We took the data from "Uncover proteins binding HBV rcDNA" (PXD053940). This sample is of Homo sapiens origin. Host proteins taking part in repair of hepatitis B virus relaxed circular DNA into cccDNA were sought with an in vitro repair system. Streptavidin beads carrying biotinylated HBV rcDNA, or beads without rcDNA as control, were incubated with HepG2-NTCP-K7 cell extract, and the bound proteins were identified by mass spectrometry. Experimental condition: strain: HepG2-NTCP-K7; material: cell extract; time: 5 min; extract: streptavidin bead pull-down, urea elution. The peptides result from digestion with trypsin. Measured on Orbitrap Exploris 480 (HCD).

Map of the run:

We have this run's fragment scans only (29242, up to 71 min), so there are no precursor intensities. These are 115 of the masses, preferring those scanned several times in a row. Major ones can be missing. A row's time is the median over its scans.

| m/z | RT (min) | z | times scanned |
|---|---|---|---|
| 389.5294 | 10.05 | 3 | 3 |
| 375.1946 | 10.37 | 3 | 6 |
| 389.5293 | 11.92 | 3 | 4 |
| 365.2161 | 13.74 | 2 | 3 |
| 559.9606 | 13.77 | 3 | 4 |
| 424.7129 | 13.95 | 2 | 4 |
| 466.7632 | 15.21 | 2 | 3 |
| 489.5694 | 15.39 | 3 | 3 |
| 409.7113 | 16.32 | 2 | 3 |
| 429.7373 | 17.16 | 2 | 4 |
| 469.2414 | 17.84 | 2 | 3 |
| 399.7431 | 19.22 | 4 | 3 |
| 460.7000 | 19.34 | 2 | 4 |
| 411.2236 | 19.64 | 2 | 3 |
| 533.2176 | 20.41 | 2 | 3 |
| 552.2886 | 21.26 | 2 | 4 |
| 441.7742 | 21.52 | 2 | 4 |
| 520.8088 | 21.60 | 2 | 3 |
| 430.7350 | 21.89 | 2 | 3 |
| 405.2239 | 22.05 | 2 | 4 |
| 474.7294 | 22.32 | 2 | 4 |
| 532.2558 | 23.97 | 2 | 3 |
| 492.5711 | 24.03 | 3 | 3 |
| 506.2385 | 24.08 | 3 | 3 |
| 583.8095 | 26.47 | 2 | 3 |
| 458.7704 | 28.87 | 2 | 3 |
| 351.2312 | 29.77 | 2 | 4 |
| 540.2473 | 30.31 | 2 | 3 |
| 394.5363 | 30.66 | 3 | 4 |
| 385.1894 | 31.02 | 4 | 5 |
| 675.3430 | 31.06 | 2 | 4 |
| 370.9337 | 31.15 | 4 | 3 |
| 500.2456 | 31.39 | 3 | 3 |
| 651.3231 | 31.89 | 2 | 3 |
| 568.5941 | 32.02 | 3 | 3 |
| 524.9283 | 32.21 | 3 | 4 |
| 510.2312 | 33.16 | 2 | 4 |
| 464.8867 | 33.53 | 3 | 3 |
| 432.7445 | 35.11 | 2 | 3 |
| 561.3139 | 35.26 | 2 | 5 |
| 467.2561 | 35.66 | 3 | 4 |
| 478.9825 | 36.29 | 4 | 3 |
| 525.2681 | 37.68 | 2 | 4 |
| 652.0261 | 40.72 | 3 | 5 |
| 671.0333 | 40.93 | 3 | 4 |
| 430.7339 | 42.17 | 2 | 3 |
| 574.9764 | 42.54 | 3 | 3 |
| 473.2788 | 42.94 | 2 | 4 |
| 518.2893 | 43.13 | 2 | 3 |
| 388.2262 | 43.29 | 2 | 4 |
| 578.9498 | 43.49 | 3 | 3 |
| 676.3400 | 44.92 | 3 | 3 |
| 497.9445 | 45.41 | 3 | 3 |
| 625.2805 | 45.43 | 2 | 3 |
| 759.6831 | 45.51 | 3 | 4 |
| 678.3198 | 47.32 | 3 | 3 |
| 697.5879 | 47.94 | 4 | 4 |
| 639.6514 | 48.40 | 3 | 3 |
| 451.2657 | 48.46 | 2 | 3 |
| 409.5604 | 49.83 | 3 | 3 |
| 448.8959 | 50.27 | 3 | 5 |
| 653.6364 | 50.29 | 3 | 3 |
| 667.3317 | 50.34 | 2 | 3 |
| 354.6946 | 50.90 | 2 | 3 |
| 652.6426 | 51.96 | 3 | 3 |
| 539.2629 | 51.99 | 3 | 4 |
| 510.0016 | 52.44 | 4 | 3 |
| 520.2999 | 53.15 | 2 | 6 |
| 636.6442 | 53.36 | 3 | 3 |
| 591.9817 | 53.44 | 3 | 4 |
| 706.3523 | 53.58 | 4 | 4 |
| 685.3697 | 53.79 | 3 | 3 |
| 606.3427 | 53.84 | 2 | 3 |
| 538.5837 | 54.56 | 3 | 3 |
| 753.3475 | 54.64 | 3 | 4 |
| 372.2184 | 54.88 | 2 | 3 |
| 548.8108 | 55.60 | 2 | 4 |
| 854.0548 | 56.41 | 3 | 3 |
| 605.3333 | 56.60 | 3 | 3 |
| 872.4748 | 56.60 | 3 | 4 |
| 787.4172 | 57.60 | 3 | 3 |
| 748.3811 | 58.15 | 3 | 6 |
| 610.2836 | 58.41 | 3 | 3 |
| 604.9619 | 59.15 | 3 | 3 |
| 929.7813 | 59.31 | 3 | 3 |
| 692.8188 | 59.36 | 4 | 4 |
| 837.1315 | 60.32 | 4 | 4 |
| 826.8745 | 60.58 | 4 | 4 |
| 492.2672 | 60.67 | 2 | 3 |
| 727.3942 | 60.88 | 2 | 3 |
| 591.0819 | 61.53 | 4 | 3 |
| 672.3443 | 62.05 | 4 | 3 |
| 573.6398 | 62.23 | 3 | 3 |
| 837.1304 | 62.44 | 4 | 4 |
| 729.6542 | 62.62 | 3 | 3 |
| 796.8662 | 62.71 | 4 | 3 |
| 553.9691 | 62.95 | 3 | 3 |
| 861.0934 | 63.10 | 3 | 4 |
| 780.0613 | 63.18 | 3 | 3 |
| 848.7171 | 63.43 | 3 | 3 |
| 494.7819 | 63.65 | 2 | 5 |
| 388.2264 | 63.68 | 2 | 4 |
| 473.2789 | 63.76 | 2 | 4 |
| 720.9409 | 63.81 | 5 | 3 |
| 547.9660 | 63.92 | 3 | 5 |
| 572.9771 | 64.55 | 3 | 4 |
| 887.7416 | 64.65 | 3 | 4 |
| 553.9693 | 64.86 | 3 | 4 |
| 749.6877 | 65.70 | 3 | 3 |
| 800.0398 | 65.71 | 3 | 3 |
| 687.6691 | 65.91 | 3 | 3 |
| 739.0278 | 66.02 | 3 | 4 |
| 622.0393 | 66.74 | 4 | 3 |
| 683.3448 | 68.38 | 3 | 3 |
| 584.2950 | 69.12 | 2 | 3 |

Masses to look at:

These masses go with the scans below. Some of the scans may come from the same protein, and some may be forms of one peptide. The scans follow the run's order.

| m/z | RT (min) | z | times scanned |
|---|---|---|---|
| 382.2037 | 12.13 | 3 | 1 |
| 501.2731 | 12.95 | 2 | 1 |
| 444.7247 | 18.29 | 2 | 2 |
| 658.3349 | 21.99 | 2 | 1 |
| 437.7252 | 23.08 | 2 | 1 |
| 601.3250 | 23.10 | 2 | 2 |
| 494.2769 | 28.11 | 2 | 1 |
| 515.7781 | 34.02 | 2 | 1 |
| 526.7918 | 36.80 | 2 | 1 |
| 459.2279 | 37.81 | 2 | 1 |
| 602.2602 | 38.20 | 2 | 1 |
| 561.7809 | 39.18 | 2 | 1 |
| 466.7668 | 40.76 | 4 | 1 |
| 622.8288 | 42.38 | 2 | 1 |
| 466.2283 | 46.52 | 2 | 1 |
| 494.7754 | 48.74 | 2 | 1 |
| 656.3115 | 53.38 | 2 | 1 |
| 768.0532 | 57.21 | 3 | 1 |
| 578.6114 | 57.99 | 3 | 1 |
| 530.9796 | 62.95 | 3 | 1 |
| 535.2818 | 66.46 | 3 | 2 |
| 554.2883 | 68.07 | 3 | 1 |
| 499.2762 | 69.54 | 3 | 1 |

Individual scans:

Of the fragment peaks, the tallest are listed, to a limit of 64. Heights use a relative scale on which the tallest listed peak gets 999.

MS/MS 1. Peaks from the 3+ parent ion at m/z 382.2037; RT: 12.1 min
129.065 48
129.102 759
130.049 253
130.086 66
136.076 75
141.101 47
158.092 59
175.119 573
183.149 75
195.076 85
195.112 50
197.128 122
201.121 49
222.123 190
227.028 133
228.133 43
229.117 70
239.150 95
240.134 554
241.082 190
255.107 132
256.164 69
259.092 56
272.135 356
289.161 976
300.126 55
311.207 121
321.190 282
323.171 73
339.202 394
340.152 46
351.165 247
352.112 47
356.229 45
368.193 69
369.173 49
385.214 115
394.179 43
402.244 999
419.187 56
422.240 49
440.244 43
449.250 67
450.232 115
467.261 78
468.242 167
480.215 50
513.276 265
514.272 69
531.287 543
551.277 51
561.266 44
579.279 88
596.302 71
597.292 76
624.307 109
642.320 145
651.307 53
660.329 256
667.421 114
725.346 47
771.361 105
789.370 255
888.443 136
ID: QKVEEELNR
Confidence in the match: 0.99
Runners-up: -
Source protein: Desmoplakin (DSP, P15924)
Peak labels: 402.244 is y3+; 289.161 is y2+; 175.119 is y1+; 240.134 is b2-NH3+; 531.287 is y4+; 339.202 is b3-NH3+; 272.135 is y2-NH3+; 513.276 is y4-H2O+; 660.329 is y5+; 789.370 is y6+; 241.082 is internal-EE-H2O; 468.242 is b4-NH3+; 642.320 is y5-H2O+; 888.443 is y7+; 385.214 is y3-NH3+; 771.361 is y6-H2O+; 239.150 is b2-H2O+; 467.261 is b4-H2O+; 597.292 is b5-NH3+; 596.302 is b5-H2O+; 229.117 is internal-VE; 158.092 is y1-NH3+; 259.092 is internal-EE; 201.121 is internal-VE-CO; 725.346 is b6-H2O+; 356.229 is b3+; 228.133 is internal-LN

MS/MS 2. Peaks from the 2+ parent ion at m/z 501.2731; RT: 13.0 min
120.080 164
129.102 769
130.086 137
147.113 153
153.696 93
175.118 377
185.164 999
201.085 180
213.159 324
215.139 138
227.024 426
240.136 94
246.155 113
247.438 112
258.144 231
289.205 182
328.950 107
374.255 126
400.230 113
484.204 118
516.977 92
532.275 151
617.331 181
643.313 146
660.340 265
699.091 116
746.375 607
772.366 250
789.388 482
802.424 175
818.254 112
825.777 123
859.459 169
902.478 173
ID: VLEQDK[Carbamyl]AR
Confidence in the match: 0.85
Runners-up: anything else - 0.15
Source protein: Desmoplakin (DSP, P15924)
Peak labels: 185.164 is a2+; 789.388 is y6+; 175.118 is y1+; 213.159 is b2+; 660.340 is y5+; 902.478 is y7+; 532.275 is y4+; 643.313 is y5-NH3+; 246.155 is y2+; 400.230 is y3-NH3+

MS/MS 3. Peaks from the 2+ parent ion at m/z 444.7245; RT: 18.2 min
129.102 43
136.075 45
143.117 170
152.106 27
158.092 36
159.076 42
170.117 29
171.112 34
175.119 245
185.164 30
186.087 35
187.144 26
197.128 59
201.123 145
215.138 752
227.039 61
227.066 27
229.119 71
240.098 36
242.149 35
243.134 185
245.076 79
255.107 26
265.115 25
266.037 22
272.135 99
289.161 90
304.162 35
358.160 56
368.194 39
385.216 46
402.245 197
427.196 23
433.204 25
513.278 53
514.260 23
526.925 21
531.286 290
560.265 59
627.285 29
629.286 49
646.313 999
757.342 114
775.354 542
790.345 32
ID: LEDELNR
Confidence in the match: 0.98
Runners-up: -
Source protein: Desmoplakin (DSP, P15924) (or a close relative)
Peak labels: 646.313 is y5+; 215.138 is a2+; 775.354 is y6+; 531.286 is y4+; 175.119 is y1+; 402.245 is y3+; 243.134 is b2+; 757.342 is y6-H2O+; 272.135 is y2-NH3+; 289.161 is y2+; 245.076 is internal-ED; 358.160 is b3+; 513.278 is y4-H2O+; 629.286 is y5-NH3+; 385.216 is y3-NH3+; 158.092 is y1-NH3+; 227.066 is internal-ED-H2O; 514.260 is y4-NH3+

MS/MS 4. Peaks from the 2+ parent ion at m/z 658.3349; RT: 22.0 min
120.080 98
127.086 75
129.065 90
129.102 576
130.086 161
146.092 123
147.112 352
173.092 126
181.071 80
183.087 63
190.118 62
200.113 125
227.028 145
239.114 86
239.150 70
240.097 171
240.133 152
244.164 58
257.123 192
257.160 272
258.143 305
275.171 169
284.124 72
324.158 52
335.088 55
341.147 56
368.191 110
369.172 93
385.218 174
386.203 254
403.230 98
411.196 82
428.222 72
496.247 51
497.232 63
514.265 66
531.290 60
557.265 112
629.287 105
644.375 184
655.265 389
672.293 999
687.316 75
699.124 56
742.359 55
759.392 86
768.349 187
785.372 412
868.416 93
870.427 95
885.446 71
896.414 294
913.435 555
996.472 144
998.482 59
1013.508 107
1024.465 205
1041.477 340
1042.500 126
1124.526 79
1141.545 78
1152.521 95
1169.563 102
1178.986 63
ID: [Carbamyl]-RVEEDIQQQK
Confidence in the match: 0.90
Runners-up: -
Source protein: Desmoplakin (DSP, P15924)
Peak labels: 672.293 is b5+; 129.102 is y1-H2O+; 913.435 is b7+; 785.372 is b6+; 655.265 is b5-NH3+; 147.112 is y1+; 1041.477 is b8+; 258.143 is y2-NH3+; 896.414 is b7-NH3+; 257.160 is y2-H2O+; 386.203 is y3-NH3+; 1024.465 is b8-NH3+; 257.123 is internal-QQ; 768.349 is b6-NH3+; 644.375 is y5+; 385.218 is y3-H2O+; 275.171 is y2+; 130.086 is y1-NH3+; 200.113 is b1+; 557.265 is b4+; 1169.563 is b9+; 403.230 is y3+; 1152.521 is b9-NH3+; 870.427 is y7-H2O+; 759.392 is y6+; 411.196 is b3-NH3+; 428.222 is b3+; 885.446 is a7+; 514.265 is y4-NH3+; 531.290 is y4+; 742.359 is y6-NH3+

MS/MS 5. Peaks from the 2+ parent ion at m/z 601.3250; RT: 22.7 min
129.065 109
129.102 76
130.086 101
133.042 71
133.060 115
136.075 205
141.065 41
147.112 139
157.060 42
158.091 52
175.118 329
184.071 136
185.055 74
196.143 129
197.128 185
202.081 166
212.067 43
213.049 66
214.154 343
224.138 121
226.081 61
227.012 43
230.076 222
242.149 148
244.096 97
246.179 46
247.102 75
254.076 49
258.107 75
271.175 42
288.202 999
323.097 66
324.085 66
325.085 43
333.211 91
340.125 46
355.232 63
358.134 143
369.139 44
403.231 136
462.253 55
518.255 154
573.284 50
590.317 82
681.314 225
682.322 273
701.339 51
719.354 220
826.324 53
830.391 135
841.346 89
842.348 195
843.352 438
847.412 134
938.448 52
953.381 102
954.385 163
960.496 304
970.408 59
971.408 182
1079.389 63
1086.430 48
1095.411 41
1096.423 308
ID: QLLQEQESVK
Confidence in the match: 0.99
Runners-up: -
Source protein: Desmoplakin (DSP, P15924)
Peak labels: 214.154 is a2+; 960.496 is y8+; 719.354 is y6+; 242.149 is b2+; 147.112 is y1+; 830.391 is y7-NH3+; 847.412 is y7+; 224.138 is b2-H2O+; 130.086 is y1-NH3+; 333.211 is y3+; 590.317 is y5+; 129.102 is y1-H2O+; 355.232 is b3+; 462.253 is y4+; 938.448 is b8-H2O+; 701.339 is y6-H2O+; 573.284 is y5-NH3+; 246.179 is y2+
Likely also present: NDQC[Carbamidomethyl]YDDIR [z=2] - 175.118 is y1+; 230.076 is b2+; 288.202 is y2+; 358.134 is b3+; 403.231 is y3+; 518.255 is y4+; 681.314 is y5+; 841.346 is y6+

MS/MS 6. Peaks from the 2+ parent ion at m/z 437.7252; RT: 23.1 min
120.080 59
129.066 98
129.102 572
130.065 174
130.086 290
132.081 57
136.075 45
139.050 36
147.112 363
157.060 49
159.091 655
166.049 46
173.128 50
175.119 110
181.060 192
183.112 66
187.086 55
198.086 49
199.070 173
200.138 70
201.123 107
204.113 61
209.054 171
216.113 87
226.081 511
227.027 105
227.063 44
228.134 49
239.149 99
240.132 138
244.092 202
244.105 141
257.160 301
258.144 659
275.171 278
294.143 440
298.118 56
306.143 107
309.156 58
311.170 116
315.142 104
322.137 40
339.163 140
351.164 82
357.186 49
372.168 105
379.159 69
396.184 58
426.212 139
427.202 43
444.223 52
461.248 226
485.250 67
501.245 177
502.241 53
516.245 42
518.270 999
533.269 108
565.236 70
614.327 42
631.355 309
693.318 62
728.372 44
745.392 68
ID: ENLGWQK
Confidence in the match: 0.99
Runners-up: -
Source protein: Desmoplakin (DSP, P15924)
Peak labels: 518.270 is y4+; 258.144 is y2-NH3+; 159.091 is immonium W; 129.102 is y1-H2O+; 226.081 is b2-H2O+; 147.112 is y1+; 631.355 is y5+; 257.160 is y2-H2O+; 130.086 is y1-NH3+; 275.171 is y2+; 461.248 is y3+; 244.092 is b2+; 501.245 is y4-NH3+; 244.105 is internal-GW; 339.163 is b3-H2O+; 372.168 is internal-GWQ; 315.142 is internal-WQ; 216.113 is internal-GW-CO; 200.138 is internal-NL-CO; 745.392 is y6+; 485.250 is internal-LGWQ; 396.184 is b4-H2O+; 444.223 is y3-NH3+; 228.134 is internal-NL; 227.063 is b2-NH3+; 728.372 is y6-NH3+; 614.327 is y5-NH3+

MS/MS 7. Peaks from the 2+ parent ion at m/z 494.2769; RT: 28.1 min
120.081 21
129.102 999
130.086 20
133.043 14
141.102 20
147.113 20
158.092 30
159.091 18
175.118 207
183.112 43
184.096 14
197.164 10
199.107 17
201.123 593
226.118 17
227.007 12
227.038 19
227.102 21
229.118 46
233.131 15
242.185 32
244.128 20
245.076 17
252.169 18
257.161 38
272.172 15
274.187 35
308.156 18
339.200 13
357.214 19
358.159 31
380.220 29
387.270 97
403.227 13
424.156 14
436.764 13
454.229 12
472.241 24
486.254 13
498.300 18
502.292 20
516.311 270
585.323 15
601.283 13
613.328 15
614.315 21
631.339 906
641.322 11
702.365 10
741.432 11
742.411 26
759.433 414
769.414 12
ID: DLKDEIVR
Confidence in the match: 0.99
Runners-up: -
Source protein: Desmoplakin (DSP, P15924)
Peak labels: 631.339 is y5+; 201.123 is a2+; 759.433 is y6+; 516.311 is y4+; 175.118 is y1+; 387.270 is y3+; 229.118 is b2+; 257.161 is y2-NH3+; 274.187 is y2+; 242.185 is internal-LK; 358.159 is internal-DEI; 158.092 is y1-NH3+; 380.220 is y6++; 742.411 is y6-NH3+; 472.241 is b4+; 614.315 is y5-NH3+; 244.128 is internal-KD; 357.214 is b3+; 498.300 is y4-H2O+; 245.076 is internal-DE; 613.328 is y5-H2O+; 601.283 is b5+; 486.254 is internal-LKDE; 436.764 is y7++; 339.200 is b3-H2O+; 454.229 is b4-H2O+; 741.432 is y6-H2O+

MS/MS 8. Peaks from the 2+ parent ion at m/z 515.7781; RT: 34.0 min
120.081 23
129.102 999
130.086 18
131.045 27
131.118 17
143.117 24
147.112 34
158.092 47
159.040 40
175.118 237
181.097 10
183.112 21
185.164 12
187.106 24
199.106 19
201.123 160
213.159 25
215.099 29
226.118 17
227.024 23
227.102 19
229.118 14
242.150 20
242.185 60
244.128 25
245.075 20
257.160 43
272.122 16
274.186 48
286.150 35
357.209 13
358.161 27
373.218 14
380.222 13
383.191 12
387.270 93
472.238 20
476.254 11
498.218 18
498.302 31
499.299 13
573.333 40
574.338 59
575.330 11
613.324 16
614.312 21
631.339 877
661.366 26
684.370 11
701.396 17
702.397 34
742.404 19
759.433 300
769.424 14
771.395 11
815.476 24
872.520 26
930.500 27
Against scan 7, the neutral mass is about 43.00 Da heavier. The peaks in common include scan 7's y1+, y2+, y3+, y5+, y6+ and y6++. Moved by the same mass: scan 7's b2+ to 272.122.
ID: [Carbamyl]-DLKDEIVR
Confidence in the match: 0.90
Runners-up: -
Source protein: Desmoplakin (DSP, P15924)
Peak labels: 631.339 is y5+; 759.433 is y6+; 175.118 is y1+; 387.270 is y3+; 242.185 is internal-LK; 274.186 is y2+; 158.092 is y1-NH3+; 257.160 is y2-NH3+; 159.040 is b1+; 498.302 is y4-H2O+; 131.045 is a1+; 358.161 is internal-DEI; 872.520 is y7+; 213.159 is internal-IV; 244.128 is a2+; 614.312 is y5-NH3+; 245.075 is internal-DE; 742.404 is y6-NH3+; 498.218 is b4-NH3+; 272.122 is b2+; 613.324 is y5-H2O+; 380.222 is y6++; 383.191 is b3-NH3+; 185.164 is internal-IV-CO

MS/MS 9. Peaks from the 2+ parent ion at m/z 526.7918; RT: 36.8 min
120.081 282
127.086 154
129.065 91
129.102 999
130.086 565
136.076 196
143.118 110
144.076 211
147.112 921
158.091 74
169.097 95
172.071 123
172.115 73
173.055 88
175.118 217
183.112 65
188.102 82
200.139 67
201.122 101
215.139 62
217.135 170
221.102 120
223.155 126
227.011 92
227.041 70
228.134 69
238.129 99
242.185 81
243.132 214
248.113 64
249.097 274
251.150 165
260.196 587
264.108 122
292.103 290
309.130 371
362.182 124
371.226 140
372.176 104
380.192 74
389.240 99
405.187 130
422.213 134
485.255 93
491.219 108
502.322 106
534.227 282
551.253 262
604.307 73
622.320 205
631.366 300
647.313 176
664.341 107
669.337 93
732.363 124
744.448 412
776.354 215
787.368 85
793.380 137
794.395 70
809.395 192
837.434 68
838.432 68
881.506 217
ID: [Carbamyl]-QHLEIELK
Confidence in the match: 0.85
Runners-up: anything else - 0.15
Source protein: Desmoplakin (DSP, P15924)
Peak labels: 129.102 is y1-H2O+; 147.112 is y1+; 260.196 is y2+; 130.086 is y1-NH3+; 744.448 is y6+; 309.130 is b2+; 631.366 is y5+; 292.103 is b2-NH3+; 534.227 is b4-NH3+; 551.253 is b4+; 881.506 is y7+; 776.354 is b6-NH3+; 243.132 is internal-LE; 144.076 is a1+; 647.313 is b5-NH3+; 251.150 is internal-HL; 371.226 is y3-H2O+; 793.380 is b6+; 422.213 is b3+; 405.187 is b3-NH3+; 223.155 is internal-HL-CO; 362.182 is internal-HLE-H2O; 172.071 is b1+; 664.341 is b5+; 502.322 is y4+; 372.176 is internal-EIE; 389.240 is y3+; 485.255 is internal-LEIE; 242.185 is y2-H2O+; 380.192 is internal-HLE; 215.139 is internal-LE-CO

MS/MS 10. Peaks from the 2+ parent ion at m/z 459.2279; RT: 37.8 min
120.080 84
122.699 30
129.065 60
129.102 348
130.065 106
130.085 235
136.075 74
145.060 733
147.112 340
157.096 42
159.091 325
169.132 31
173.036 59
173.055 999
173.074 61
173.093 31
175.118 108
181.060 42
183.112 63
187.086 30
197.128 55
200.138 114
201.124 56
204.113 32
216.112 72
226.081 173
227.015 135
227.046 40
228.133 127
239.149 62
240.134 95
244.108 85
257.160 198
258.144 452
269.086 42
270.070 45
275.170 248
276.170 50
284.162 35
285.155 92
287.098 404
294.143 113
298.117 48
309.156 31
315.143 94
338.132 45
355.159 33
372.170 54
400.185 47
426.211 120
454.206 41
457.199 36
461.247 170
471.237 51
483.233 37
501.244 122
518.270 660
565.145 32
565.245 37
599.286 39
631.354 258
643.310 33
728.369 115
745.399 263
Against scan 6, this peptide measures about 43.01 Da heavier. Recurring here: that scan's y1+, y2+, y3+, y4+, y5+ and y6+. Moved by the same mass: scan 6's b2+ to 287.098.
ID: [Carbamyl]-ENLGWQK
Confidence in the match: 0.90
Runners-up: -
Source protein: Desmoplakin (DSP, P15924)
Peak labels: 173.055 is b1+; 145.060 is a1+; 518.270 is y4+; 258.144 is y2-NH3+; 287.098 is b2+; 129.102 is y1-H2O+; 147.112 is y1+; 159.091 is immonium W; 745.399 is y6+; 631.354 is y5+; 275.170 is y2+; 130.085 is y1-NH3+; 257.160 is y2-H2O+; 461.247 is y3+; 228.133 is internal-NL; 501.244 is y4-NH3+; 728.369 is y6-NH3+; 200.138 is internal-NL-CO; 315.143 is internal-WQ; 285.155 is internal-NLG; 244.108 is internal-GW; 216.112 is internal-GW-CO; 471.237 is internal-NLGW; 400.185 is b3+; 270.070 is b2-NH3+; 269.086 is b2-H2O+; 457.199 is b4+

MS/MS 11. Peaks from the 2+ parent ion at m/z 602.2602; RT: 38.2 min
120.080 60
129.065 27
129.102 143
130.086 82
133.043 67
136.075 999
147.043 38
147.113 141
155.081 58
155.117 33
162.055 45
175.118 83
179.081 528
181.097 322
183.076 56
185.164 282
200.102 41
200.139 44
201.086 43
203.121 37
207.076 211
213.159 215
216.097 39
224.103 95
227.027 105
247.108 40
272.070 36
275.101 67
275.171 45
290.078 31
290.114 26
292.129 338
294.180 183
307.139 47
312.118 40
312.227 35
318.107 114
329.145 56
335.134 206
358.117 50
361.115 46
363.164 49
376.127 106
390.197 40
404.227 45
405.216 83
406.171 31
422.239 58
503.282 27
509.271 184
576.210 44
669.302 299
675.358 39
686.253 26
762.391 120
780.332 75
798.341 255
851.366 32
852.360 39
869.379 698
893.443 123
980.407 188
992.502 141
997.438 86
ID: [Carbamyl]-YQAEC[Carbamidomethyl]SQFK
Confidence in the match: 0.75
Runners-up: anything else - 0.25
Source protein: Desmoplakin (DSP, P15924), if the peptide is right
Peak labels: 136.075 is immonium Y; 869.379 is y7+; 179.081 is a1+; 669.302 is y5+; 798.341 is y6+; 207.076 is b1+; 335.134 is b2+; 980.407 is y8-NH3+; 509.271 is y4+; 294.180 is y2+; 129.102 is y1-H2O+; 147.113 is y1+; 318.107 is b2-NH3+; 376.127 is internal-C[Carbamidomethyl]SQ; 997.438 is y8+; 405.216 is y3-NH3+; 130.086 is y1-NH3+; 780.332 is y6-H2O+; 133.043 is immonium C(cam); 120.080 is immonium F; 422.239 is y3+; 183.076 is internal-AE-H2O; 329.145 is internal-QAE; 358.117 is internal-C[Carbamidomethyl]SQ-H2O; 363.164 is internal-SQF; 307.139 is a2+; 361.115 is internal-AEC[Carbamidomethyl]; 404.227 is y3-H2O+; 201.086 is internal-AE; 200.102 is internal-QA; 852.360 is y7-NH3+; 216.097 is internal-SQ; 272.070 is internal-EC[Carbamidomethyl]-H2O; 851.366 is y7-H2O+; 406.171 is b3+; 290.078 is internal-EC[Carbamidomethyl]

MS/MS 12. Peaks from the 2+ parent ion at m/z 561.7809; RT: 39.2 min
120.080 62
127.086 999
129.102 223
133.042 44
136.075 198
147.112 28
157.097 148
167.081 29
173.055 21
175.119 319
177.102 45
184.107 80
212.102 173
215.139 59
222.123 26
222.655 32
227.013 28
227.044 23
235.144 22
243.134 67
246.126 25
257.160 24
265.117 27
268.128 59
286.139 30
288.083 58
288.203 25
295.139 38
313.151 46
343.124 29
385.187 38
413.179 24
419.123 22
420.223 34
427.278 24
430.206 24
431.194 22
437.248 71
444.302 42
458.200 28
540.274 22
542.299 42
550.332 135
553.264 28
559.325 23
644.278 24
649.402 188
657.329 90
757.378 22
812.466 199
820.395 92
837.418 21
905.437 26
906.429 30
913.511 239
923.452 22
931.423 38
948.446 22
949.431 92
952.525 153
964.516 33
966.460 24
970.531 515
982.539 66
ID: [Carbamyl]-LEYDDLRR
Confidence in the match: 0.90
Runners-up: -
Source protein: Desmoplakin (DSP, P15924)
Peak labels: 175.119 is y1+; 129.102 is a1+; 136.075 is immonium Y; 157.097 is b1+; 820.395 is y6-NH3+; 949.431 is y7-NH3+; 657.329 is y5-NH3+; 268.128 is b2-H2O+; 444.302 is y3+; 542.299 is y4-NH3+; 286.139 is b2+; 553.264 is precursor-NH3++; 427.278 is y3-NH3+; 966.460 is y7+; 559.325 is y4+; 431.194 is b3-H2O+; 948.446 is b7+; 837.418 is y6+

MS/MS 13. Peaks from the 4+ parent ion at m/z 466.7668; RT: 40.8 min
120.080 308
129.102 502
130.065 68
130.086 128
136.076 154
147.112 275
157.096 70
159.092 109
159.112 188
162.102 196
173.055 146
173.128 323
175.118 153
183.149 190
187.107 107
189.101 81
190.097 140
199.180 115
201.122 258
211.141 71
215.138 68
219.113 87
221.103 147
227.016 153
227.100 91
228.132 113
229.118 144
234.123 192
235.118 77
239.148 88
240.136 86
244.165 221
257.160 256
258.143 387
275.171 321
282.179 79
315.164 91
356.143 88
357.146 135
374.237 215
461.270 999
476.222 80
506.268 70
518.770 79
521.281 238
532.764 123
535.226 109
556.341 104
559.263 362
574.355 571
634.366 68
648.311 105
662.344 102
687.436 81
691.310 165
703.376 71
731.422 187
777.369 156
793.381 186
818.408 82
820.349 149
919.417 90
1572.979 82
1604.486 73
ID: C[Carbamidomethyl]RIEPHTGLLLLSVQK
Confidence in the match: 0.99
Runners-up: -
Source protein: Desmoplakin (DSP, P15924)
Peak labels: 461.270 is y4+; 574.355 is y5+; 129.102 is y1-H2O+; 258.143 is y2-NH3+; 559.263 is b4+; 275.171 is y2+; 147.112 is y1+; 257.160 is y2-H2O+; 374.237 is y3+; 793.381 is b6+; 130.086 is y1-NH3+; 532.764 is b9++; 556.341 is y5-H2O+; 315.164 is internal-SVQ; 687.436 is y6+; 476.222 is b8++; 506.268 is internal-PHTGL

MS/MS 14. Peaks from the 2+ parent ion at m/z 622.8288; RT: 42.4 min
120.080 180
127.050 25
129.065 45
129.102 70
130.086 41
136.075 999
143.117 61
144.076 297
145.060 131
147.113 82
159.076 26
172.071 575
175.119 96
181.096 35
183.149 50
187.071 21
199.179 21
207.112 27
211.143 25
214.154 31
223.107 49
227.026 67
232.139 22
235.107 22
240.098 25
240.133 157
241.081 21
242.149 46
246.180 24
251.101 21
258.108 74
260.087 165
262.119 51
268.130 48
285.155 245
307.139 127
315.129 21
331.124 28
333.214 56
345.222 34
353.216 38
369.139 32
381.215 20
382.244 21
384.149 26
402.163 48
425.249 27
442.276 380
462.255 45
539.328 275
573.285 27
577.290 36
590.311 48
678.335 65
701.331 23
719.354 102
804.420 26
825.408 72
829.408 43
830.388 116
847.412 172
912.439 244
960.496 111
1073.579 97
Against scan 5, the neutral mass is about 43.01 Da heavier. Shared peaks include that scan's y1+, y2+, y3+, y4+, y5+, y6+, y7+ and y8+. Shifted by that mass: that scan's b2+ to 285.155.
ID: [Carbamyl]-QLLQEQESVK
Confidence in the match: 0.90
Runners-up: -
Source protein: Desmoplakin (DSP, P15924)
Peak labels: 172.071 is b1+; 144.076 is a1+; 285.155 is b2+; 912.439 is b7+; 847.412 is y7+; 830.388 is y7-NH3+; 960.496 is y8+; 719.354 is y6+; 1073.579 is y9+; 147.113 is y1+; 129.102 is y1-H2O+; 333.214 is y3+; 268.130 is b2-NH3+; 590.311 is y5+; 462.255 is y4+; 829.408 is y7-H2O+; 130.086 is y1-NH3+; 573.285 is y5-NH3+; 246.180 is y2+; 381.215 is b3-NH3+

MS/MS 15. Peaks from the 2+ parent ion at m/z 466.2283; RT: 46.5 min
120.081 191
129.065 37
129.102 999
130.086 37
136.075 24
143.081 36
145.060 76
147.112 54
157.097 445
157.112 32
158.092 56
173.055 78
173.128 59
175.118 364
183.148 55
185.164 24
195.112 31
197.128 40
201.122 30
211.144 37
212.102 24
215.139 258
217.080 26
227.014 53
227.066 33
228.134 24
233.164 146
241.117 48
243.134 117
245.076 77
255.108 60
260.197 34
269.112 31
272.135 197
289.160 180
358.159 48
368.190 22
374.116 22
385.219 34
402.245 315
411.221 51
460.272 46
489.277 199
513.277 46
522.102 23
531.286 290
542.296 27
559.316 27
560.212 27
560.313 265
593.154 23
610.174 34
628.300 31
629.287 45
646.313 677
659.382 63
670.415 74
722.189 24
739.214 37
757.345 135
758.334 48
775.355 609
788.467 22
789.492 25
Relative to scan 3, this peptide measures about 43.01 Da heavier. The peaks in common include that scan's y1+, y2+, y3+, y4+, y5+ and y6+.
ID: [Carbamyl]-LEDELNR
Confidence in the match: 0.90
Runners-up: -
Source protein: Desmoplakin (DSP, P15924) (or a close relative)
Peak labels: 129.102 is a1+; 646.313 is y5+; 775.355 is y6+; 157.097 is b1+; 175.118 is y1+; 402.245 is y3+; 531.286 is y4+; 215.139 is internal-EL-CO; 272.135 is y2-NH3+; 289.160 is y2+; 243.134 is internal-EL; 245.076 is internal-ED; 158.092 is y1-NH3+; 358.159 is internal-DEL; 758.334 is y6-NH3+; 513.277 is y4-H2O+; 629.287 is y5-NH3+; 385.219 is y3-NH3+; 227.066 is internal-ED-H2O; 628.300 is y5-H2O+; 217.080 is internal-ED-CO; 228.134 is internal-LN; 374.116 is internal-EDE

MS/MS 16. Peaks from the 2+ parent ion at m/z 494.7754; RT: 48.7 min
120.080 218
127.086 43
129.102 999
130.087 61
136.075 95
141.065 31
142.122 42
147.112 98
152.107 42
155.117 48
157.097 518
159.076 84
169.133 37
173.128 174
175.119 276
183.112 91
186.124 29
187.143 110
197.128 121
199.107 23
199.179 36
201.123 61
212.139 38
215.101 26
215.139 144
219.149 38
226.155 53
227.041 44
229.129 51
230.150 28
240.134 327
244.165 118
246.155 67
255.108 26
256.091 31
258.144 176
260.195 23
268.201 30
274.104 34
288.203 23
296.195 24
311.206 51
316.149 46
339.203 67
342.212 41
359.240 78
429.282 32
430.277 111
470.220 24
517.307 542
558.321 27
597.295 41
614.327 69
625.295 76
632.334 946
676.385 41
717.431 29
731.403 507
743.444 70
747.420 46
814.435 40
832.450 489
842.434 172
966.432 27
ID: [Carbamyl]-LTVDSAIAR
Confidence in the match: 0.90
Runners-up: -
Source protein: Desmoplakin (DSP, P15924)
Peak labels: 129.102 is a1+; 632.334 is y6+; 517.307 is y5+; 157.097 is b1+; 731.403 is y7+; 832.450 is y8+; 240.134 is b2-H2O+; 175.119 is y1+; 258.144 is b2+; 173.128 is internal-TV-CO; 430.277 is y4+; 183.112 is internal-TV-H2O; 159.076 is internal-SA; 359.240 is y3+; 614.327 is y6-H2O+; 339.203 is b3-H2O+; 246.155 is y2+; 201.123 is internal-TV; 229.129 is y2-NH3+; 316.149 is internal-TVD; 342.212 is y3-NH3+; 814.435 is b8+; 274.104 is internal-DSA; 141.065 is internal-SA-H2O; 256.091 is internal-DSA-H2O; 230.150 is a2+; 215.101 is internal-VD

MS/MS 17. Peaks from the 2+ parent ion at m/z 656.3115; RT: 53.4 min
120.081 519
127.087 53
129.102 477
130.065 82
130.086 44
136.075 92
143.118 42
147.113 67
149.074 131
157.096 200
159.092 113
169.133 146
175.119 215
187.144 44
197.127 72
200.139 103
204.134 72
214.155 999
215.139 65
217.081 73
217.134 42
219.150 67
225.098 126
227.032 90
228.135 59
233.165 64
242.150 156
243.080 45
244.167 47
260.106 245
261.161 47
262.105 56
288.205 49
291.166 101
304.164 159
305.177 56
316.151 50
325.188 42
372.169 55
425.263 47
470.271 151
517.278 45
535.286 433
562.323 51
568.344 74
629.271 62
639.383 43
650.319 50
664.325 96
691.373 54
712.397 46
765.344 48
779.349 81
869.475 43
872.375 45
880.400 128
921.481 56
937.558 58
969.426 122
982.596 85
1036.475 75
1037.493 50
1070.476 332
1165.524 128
ID: [Carbamidomethyl]-AITGFDDPFSGK
Confidence in the match: 0.70
Runners-up: anything else - 0.30
Source protein: Desmoplakin (DSP, P15924), if the peptide is right
Peak labels: 214.155 is a2+; 120.081 is immonium F; 129.102 is y1-H2O+; 535.286 is y5+; 1070.476 is y10+; 242.150 is b2+; 1165.524 is b11+; 969.426 is y9+; 291.166 is y3+; 197.127 is internal-IT-H2O; 204.134 is y2+; 147.113 is y1+; 215.139 is internal-IT; 650.319 is y6+; 765.344 is y7+; 517.278 is y5-H2O+; 130.086 is y1-NH3+; 187.144 is internal-IT-CO; 325.188 is b3-H2O+

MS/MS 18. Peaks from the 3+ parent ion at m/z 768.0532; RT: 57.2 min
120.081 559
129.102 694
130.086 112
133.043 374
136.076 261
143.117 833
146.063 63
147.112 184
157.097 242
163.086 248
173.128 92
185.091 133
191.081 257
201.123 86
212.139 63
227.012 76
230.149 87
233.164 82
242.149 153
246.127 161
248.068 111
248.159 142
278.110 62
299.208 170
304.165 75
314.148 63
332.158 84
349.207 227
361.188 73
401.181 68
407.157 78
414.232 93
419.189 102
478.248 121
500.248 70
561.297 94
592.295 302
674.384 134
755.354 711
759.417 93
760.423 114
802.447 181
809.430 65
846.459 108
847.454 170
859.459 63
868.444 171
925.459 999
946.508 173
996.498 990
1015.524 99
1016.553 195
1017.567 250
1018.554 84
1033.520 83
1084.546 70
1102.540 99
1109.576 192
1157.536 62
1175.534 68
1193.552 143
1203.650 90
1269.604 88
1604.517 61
ID: [Carbamidomethyl]-IKDFLQGSSC[Carbamidomethyl]IAGIYNETTK
Confidence in the match: 0.50
Runners-up: IK[Carbamidomethyl]DFLQGSSC[Carbamidomethyl]IAGIYNETTK - 0.20; anything else - 0.30
Source protein: Desmoplakin (DSP, P15924), if the peptide is right
Peak labels under the best match: 925.459 is y8+; 996.498 is y9+; 143.117 is a1+; 755.354 is y6+; 129.102 is y1-H2O+; 120.081 is immonium F; 133.043 is immonium C(cam); 592.295 is y5+; 136.076 is immonium Y; 349.207 is y3+; 1109.576 is y10+; 147.112 is y1+; 802.447 is b6+; 946.508 is b8+; 868.444 is y7+; 299.208 is b2+; 242.149 is internal-LQ; 1193.552 is b10+; 248.159 is y2+; 674.384 is b5+; 478.248 is y4+; 130.086 is y1-NH3+; 248.068 is internal-SC[Carbamidomethyl]; 1015.524 is b9-H2O+; 561.297 is b4+; 414.232 is b3+; 1269.604 is y11+; 230.149 is y2-H2O+; 1033.520 is b9+; 407.157 is internal-YNE; 1175.534 is b10-H2O+; 859.459 is b7+; 278.110 is internal-YN

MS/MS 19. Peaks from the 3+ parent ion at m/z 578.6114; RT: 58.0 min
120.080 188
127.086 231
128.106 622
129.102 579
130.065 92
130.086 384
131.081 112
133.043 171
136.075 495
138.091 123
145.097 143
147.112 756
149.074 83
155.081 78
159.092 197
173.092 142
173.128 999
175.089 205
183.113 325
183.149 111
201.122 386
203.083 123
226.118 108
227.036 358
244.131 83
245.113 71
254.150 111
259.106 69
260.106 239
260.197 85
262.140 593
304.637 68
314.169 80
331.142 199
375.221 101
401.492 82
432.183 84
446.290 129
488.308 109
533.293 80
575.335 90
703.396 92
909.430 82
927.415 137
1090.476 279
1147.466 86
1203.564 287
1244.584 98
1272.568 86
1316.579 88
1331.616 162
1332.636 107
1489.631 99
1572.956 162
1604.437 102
ID: VTAMQLYEC[Carbamidomethyl]QLIDK plus a sodium ion in place of a proton (+21.982 Da), site not determined
Confidence in the match: 0.90
Runners-up: -
Source protein: Desmoplakin (DSP, P15924)
Peak labels: 173.128 is a2+; 147.112 is y1+; 262.140 is y2+; 129.102 is y1-H2O+; 136.075 is immonium Y; 201.122 is b2+; 130.086 is y1-NH3+; 183.113 is b2-H2O+; 1203.564 is y9+; 1090.476 is y8+; 260.106 is internal-MQ; 175.089 is internal-AM-CO; 331.142 is internal-AMQ; 133.043 is immonium C(cam); 1331.616 is y10+; 145.097 is internal-TA-CO; 173.092 is internal-TA; 927.415 is y7+; 203.083 is internal-AM; 254.150 is b3-H2O+; 488.308 is y4+; 375.221 is y3+; 244.131 is y2-H2O+; 155.081 is internal-TA-H2O; 245.113 is y2-NH3+

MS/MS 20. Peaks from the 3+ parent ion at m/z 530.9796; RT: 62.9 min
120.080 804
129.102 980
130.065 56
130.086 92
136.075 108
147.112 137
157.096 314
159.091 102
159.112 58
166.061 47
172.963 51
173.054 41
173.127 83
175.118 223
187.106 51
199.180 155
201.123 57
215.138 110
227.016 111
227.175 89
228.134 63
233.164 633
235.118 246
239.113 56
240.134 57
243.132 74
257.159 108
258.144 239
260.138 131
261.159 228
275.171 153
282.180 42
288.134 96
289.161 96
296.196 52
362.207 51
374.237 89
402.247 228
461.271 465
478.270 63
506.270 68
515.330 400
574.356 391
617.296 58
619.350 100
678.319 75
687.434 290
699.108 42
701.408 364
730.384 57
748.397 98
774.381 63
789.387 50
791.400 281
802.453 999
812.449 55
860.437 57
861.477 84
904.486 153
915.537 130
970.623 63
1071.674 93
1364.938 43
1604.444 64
Against scan 13, this peptide measures about 273.12 Da lighter. The peaks in common include that scan's y1+, y2+, y3+, y4+, y5+ and y6+.
ID: [Carbamyl]-IEPHTGLLLLSVQK
Confidence in the match: 0.75
Runners-up: anything else - 0.25
Source protein: Desmoplakin (DSP, P15924), if the peptide is right
Peak labels: 129.102 is a1+; 461.271 is y4+; 574.356 is y5+; 157.096 is b1+; 687.434 is y6+; 791.400 is b7+; 258.144 is a2+; 275.171 is y2+; 904.486 is b8+; 147.112 is y1+; 257.159 is y2-H2O+; 619.350 is internal-PHTGLL; 1071.674 is y10+; 130.086 is y1-NH3+; 374.237 is y3+; 678.319 is b6+; 506.270 is internal-PHTGL; 970.623 is y9+

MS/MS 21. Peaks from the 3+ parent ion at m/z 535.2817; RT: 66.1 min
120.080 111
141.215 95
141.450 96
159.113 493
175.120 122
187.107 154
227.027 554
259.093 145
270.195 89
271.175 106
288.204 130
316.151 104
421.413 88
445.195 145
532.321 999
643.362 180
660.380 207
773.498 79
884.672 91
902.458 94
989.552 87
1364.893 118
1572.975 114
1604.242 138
ID: SVEEVASEIQPFLR
Confidence in the match: 0.99
Runners-up: -
Source protein: Desmoplakin (DSP, P15924)
Peak labels: 532.321 is y4+; 159.113 is a2+; 660.380 is y5+; 643.362 is y5-NH3+; 187.107 is b2+; 445.195 is b4+; 259.093 is internal-EE; 288.204 is y2+; 175.120 is y1+; 120.080 is immonium F; 271.175 is y2-NH3+; 316.151 is b3+; 270.195 is y2-H2O+; 989.552 is y8+

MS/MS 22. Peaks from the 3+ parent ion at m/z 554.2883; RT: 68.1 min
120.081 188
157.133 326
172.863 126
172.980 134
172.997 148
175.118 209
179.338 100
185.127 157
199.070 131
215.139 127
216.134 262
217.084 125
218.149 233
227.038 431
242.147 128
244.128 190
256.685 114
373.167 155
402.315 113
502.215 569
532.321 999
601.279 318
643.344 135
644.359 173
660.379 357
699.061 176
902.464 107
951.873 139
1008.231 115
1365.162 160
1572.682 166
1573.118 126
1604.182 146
Relative to scan 21, the neutral mass is about 57.02 Da heavier. The peaks in common include that scan's y1+, y4+ and y5+. Moved by the same mass: scan 21's b2+ to 244.128, b3+ to 373.167, b4+ to 502.215.
ID: [Carbamidomethyl]-SVEEVASEIQPFLR
Confidence in the match: 0.75
Runners-up: anything else - 0.25
Source protein: Desmoplakin (DSP, P15924), if the peptide is right
Peak labels: 532.321 is y4+; 502.215 is b4+; 660.379 is y5+; 601.279 is b5+; 216.134 is a2+; 175.118 is y1+; 244.128 is b2+; 120.081 is immonium F; 373.167 is b3+; 242.147 is internal-IQ

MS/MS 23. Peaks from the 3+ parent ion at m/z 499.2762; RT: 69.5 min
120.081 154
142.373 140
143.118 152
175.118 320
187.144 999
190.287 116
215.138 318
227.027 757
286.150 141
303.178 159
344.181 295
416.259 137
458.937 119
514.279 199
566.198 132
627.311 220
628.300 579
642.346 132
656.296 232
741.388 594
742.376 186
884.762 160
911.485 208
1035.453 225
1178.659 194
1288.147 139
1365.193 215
ID: TLELQGLIN[Ammonia-loss]DLQR
Confidence in the match: 0.75
Runners-up: anything else - 0.25
Source protein: Desmoplakin (DSP, P15924), if the peptide is right
Peak labels: 187.144 is a2+; 741.388 is y6+; 628.300 is y5+; 175.118 is y1+; 215.138 is b2+; 344.181 is b3+; 911.485 is y8+; 303.178 is y2+; 286.150 is y2-NH3+; 416.259 is y3+; 642.346 is b6+

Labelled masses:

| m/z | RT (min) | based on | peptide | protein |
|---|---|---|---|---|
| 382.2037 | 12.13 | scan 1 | QKVEEELNR | DSP |
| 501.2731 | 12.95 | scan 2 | VLEQDK[Carbamyl]AR | DSP |
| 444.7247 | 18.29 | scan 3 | LEDELNR | DSP (or a close relative) |
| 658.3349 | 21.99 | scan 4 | [Carbamyl]-RVEEDIQQQK | DSP |
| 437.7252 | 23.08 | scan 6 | ENLGWQK | DSP |
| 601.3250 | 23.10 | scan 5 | QLLQEQESVK | DSP |
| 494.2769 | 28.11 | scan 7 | DLKDEIVR | DSP |
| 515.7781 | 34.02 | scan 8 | [Carbamyl]-DLKDEIVR | DSP |
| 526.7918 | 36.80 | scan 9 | [Carbamyl]-QHLEIELK | DSP |
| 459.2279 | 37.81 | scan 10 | [Carbamyl]-ENLGWQK | DSP |
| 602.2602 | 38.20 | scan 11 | [Carbamyl]-YQAEC[Carbamidomethyl]SQFK (uncertain) | DSP, if the peptide is right |
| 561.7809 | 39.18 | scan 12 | [Carbamyl]-LEYDDLRR | DSP |
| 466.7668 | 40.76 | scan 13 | C[Carbamidomethyl]RIEPHTGLLLLSVQK | DSP |
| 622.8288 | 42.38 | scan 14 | [Carbamyl]-QLLQEQESVK | DSP |
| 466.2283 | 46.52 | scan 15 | [Carbamyl]-LEDELNR | DSP (or a close relative) |
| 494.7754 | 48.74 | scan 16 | [Carbamyl]-LTVDSAIAR | DSP |
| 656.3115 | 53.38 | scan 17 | [Carbamidomethyl]-AITGFDDPFSGK (uncertain) | DSP, if the peptide is right |
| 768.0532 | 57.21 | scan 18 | [Carbamidomethyl]-IKDFLQGSSC[Carbamidomethyl]IAGIYNETTK (only a guess) | DSP, if the peptide is right |
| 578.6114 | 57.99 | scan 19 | VTAMQLYEC[Carbamidomethyl]QLIDK and a sodium ion in place of a proton (+21.982 Da), position not fixed by the fragments | DSP |
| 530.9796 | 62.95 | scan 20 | [Carbamyl]-IEPHTGLLLLSVQK (uncertain) | DSP, if the peptide is right |
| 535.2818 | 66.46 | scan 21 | SVEEVASEIQPFLR | DSP |
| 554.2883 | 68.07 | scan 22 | [Carbamidomethyl]-SVEEVASEIQPFLR (uncertain) | DSP, if the peptide is right |
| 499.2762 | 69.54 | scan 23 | TLELQGLIN[Ammonia-loss]DLQR (uncertain) | DSP, if the peptide is right |

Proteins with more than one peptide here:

- Scans 1, 2, 3, 4, 5, 6, 7, 8, 9, 10, 12, 13, 14, 15, 16, 19 and 21: 13 peptides of Desmoplakin (DSP, P15924). These scans cover residues 1151-1157, 1248-1255, 1289-1296, 1425-1434, 1571-1579, 1667-1676, 1729-1736, 1821-1828, 1832-1838, 1975-1988, 2000-2013, 2067-2075 and 2190-2205 of its 2871 residues. 1 of the peptides could also come from a close relative. Scans 11, 17, 18, 20, 22 and 23 may belong here too.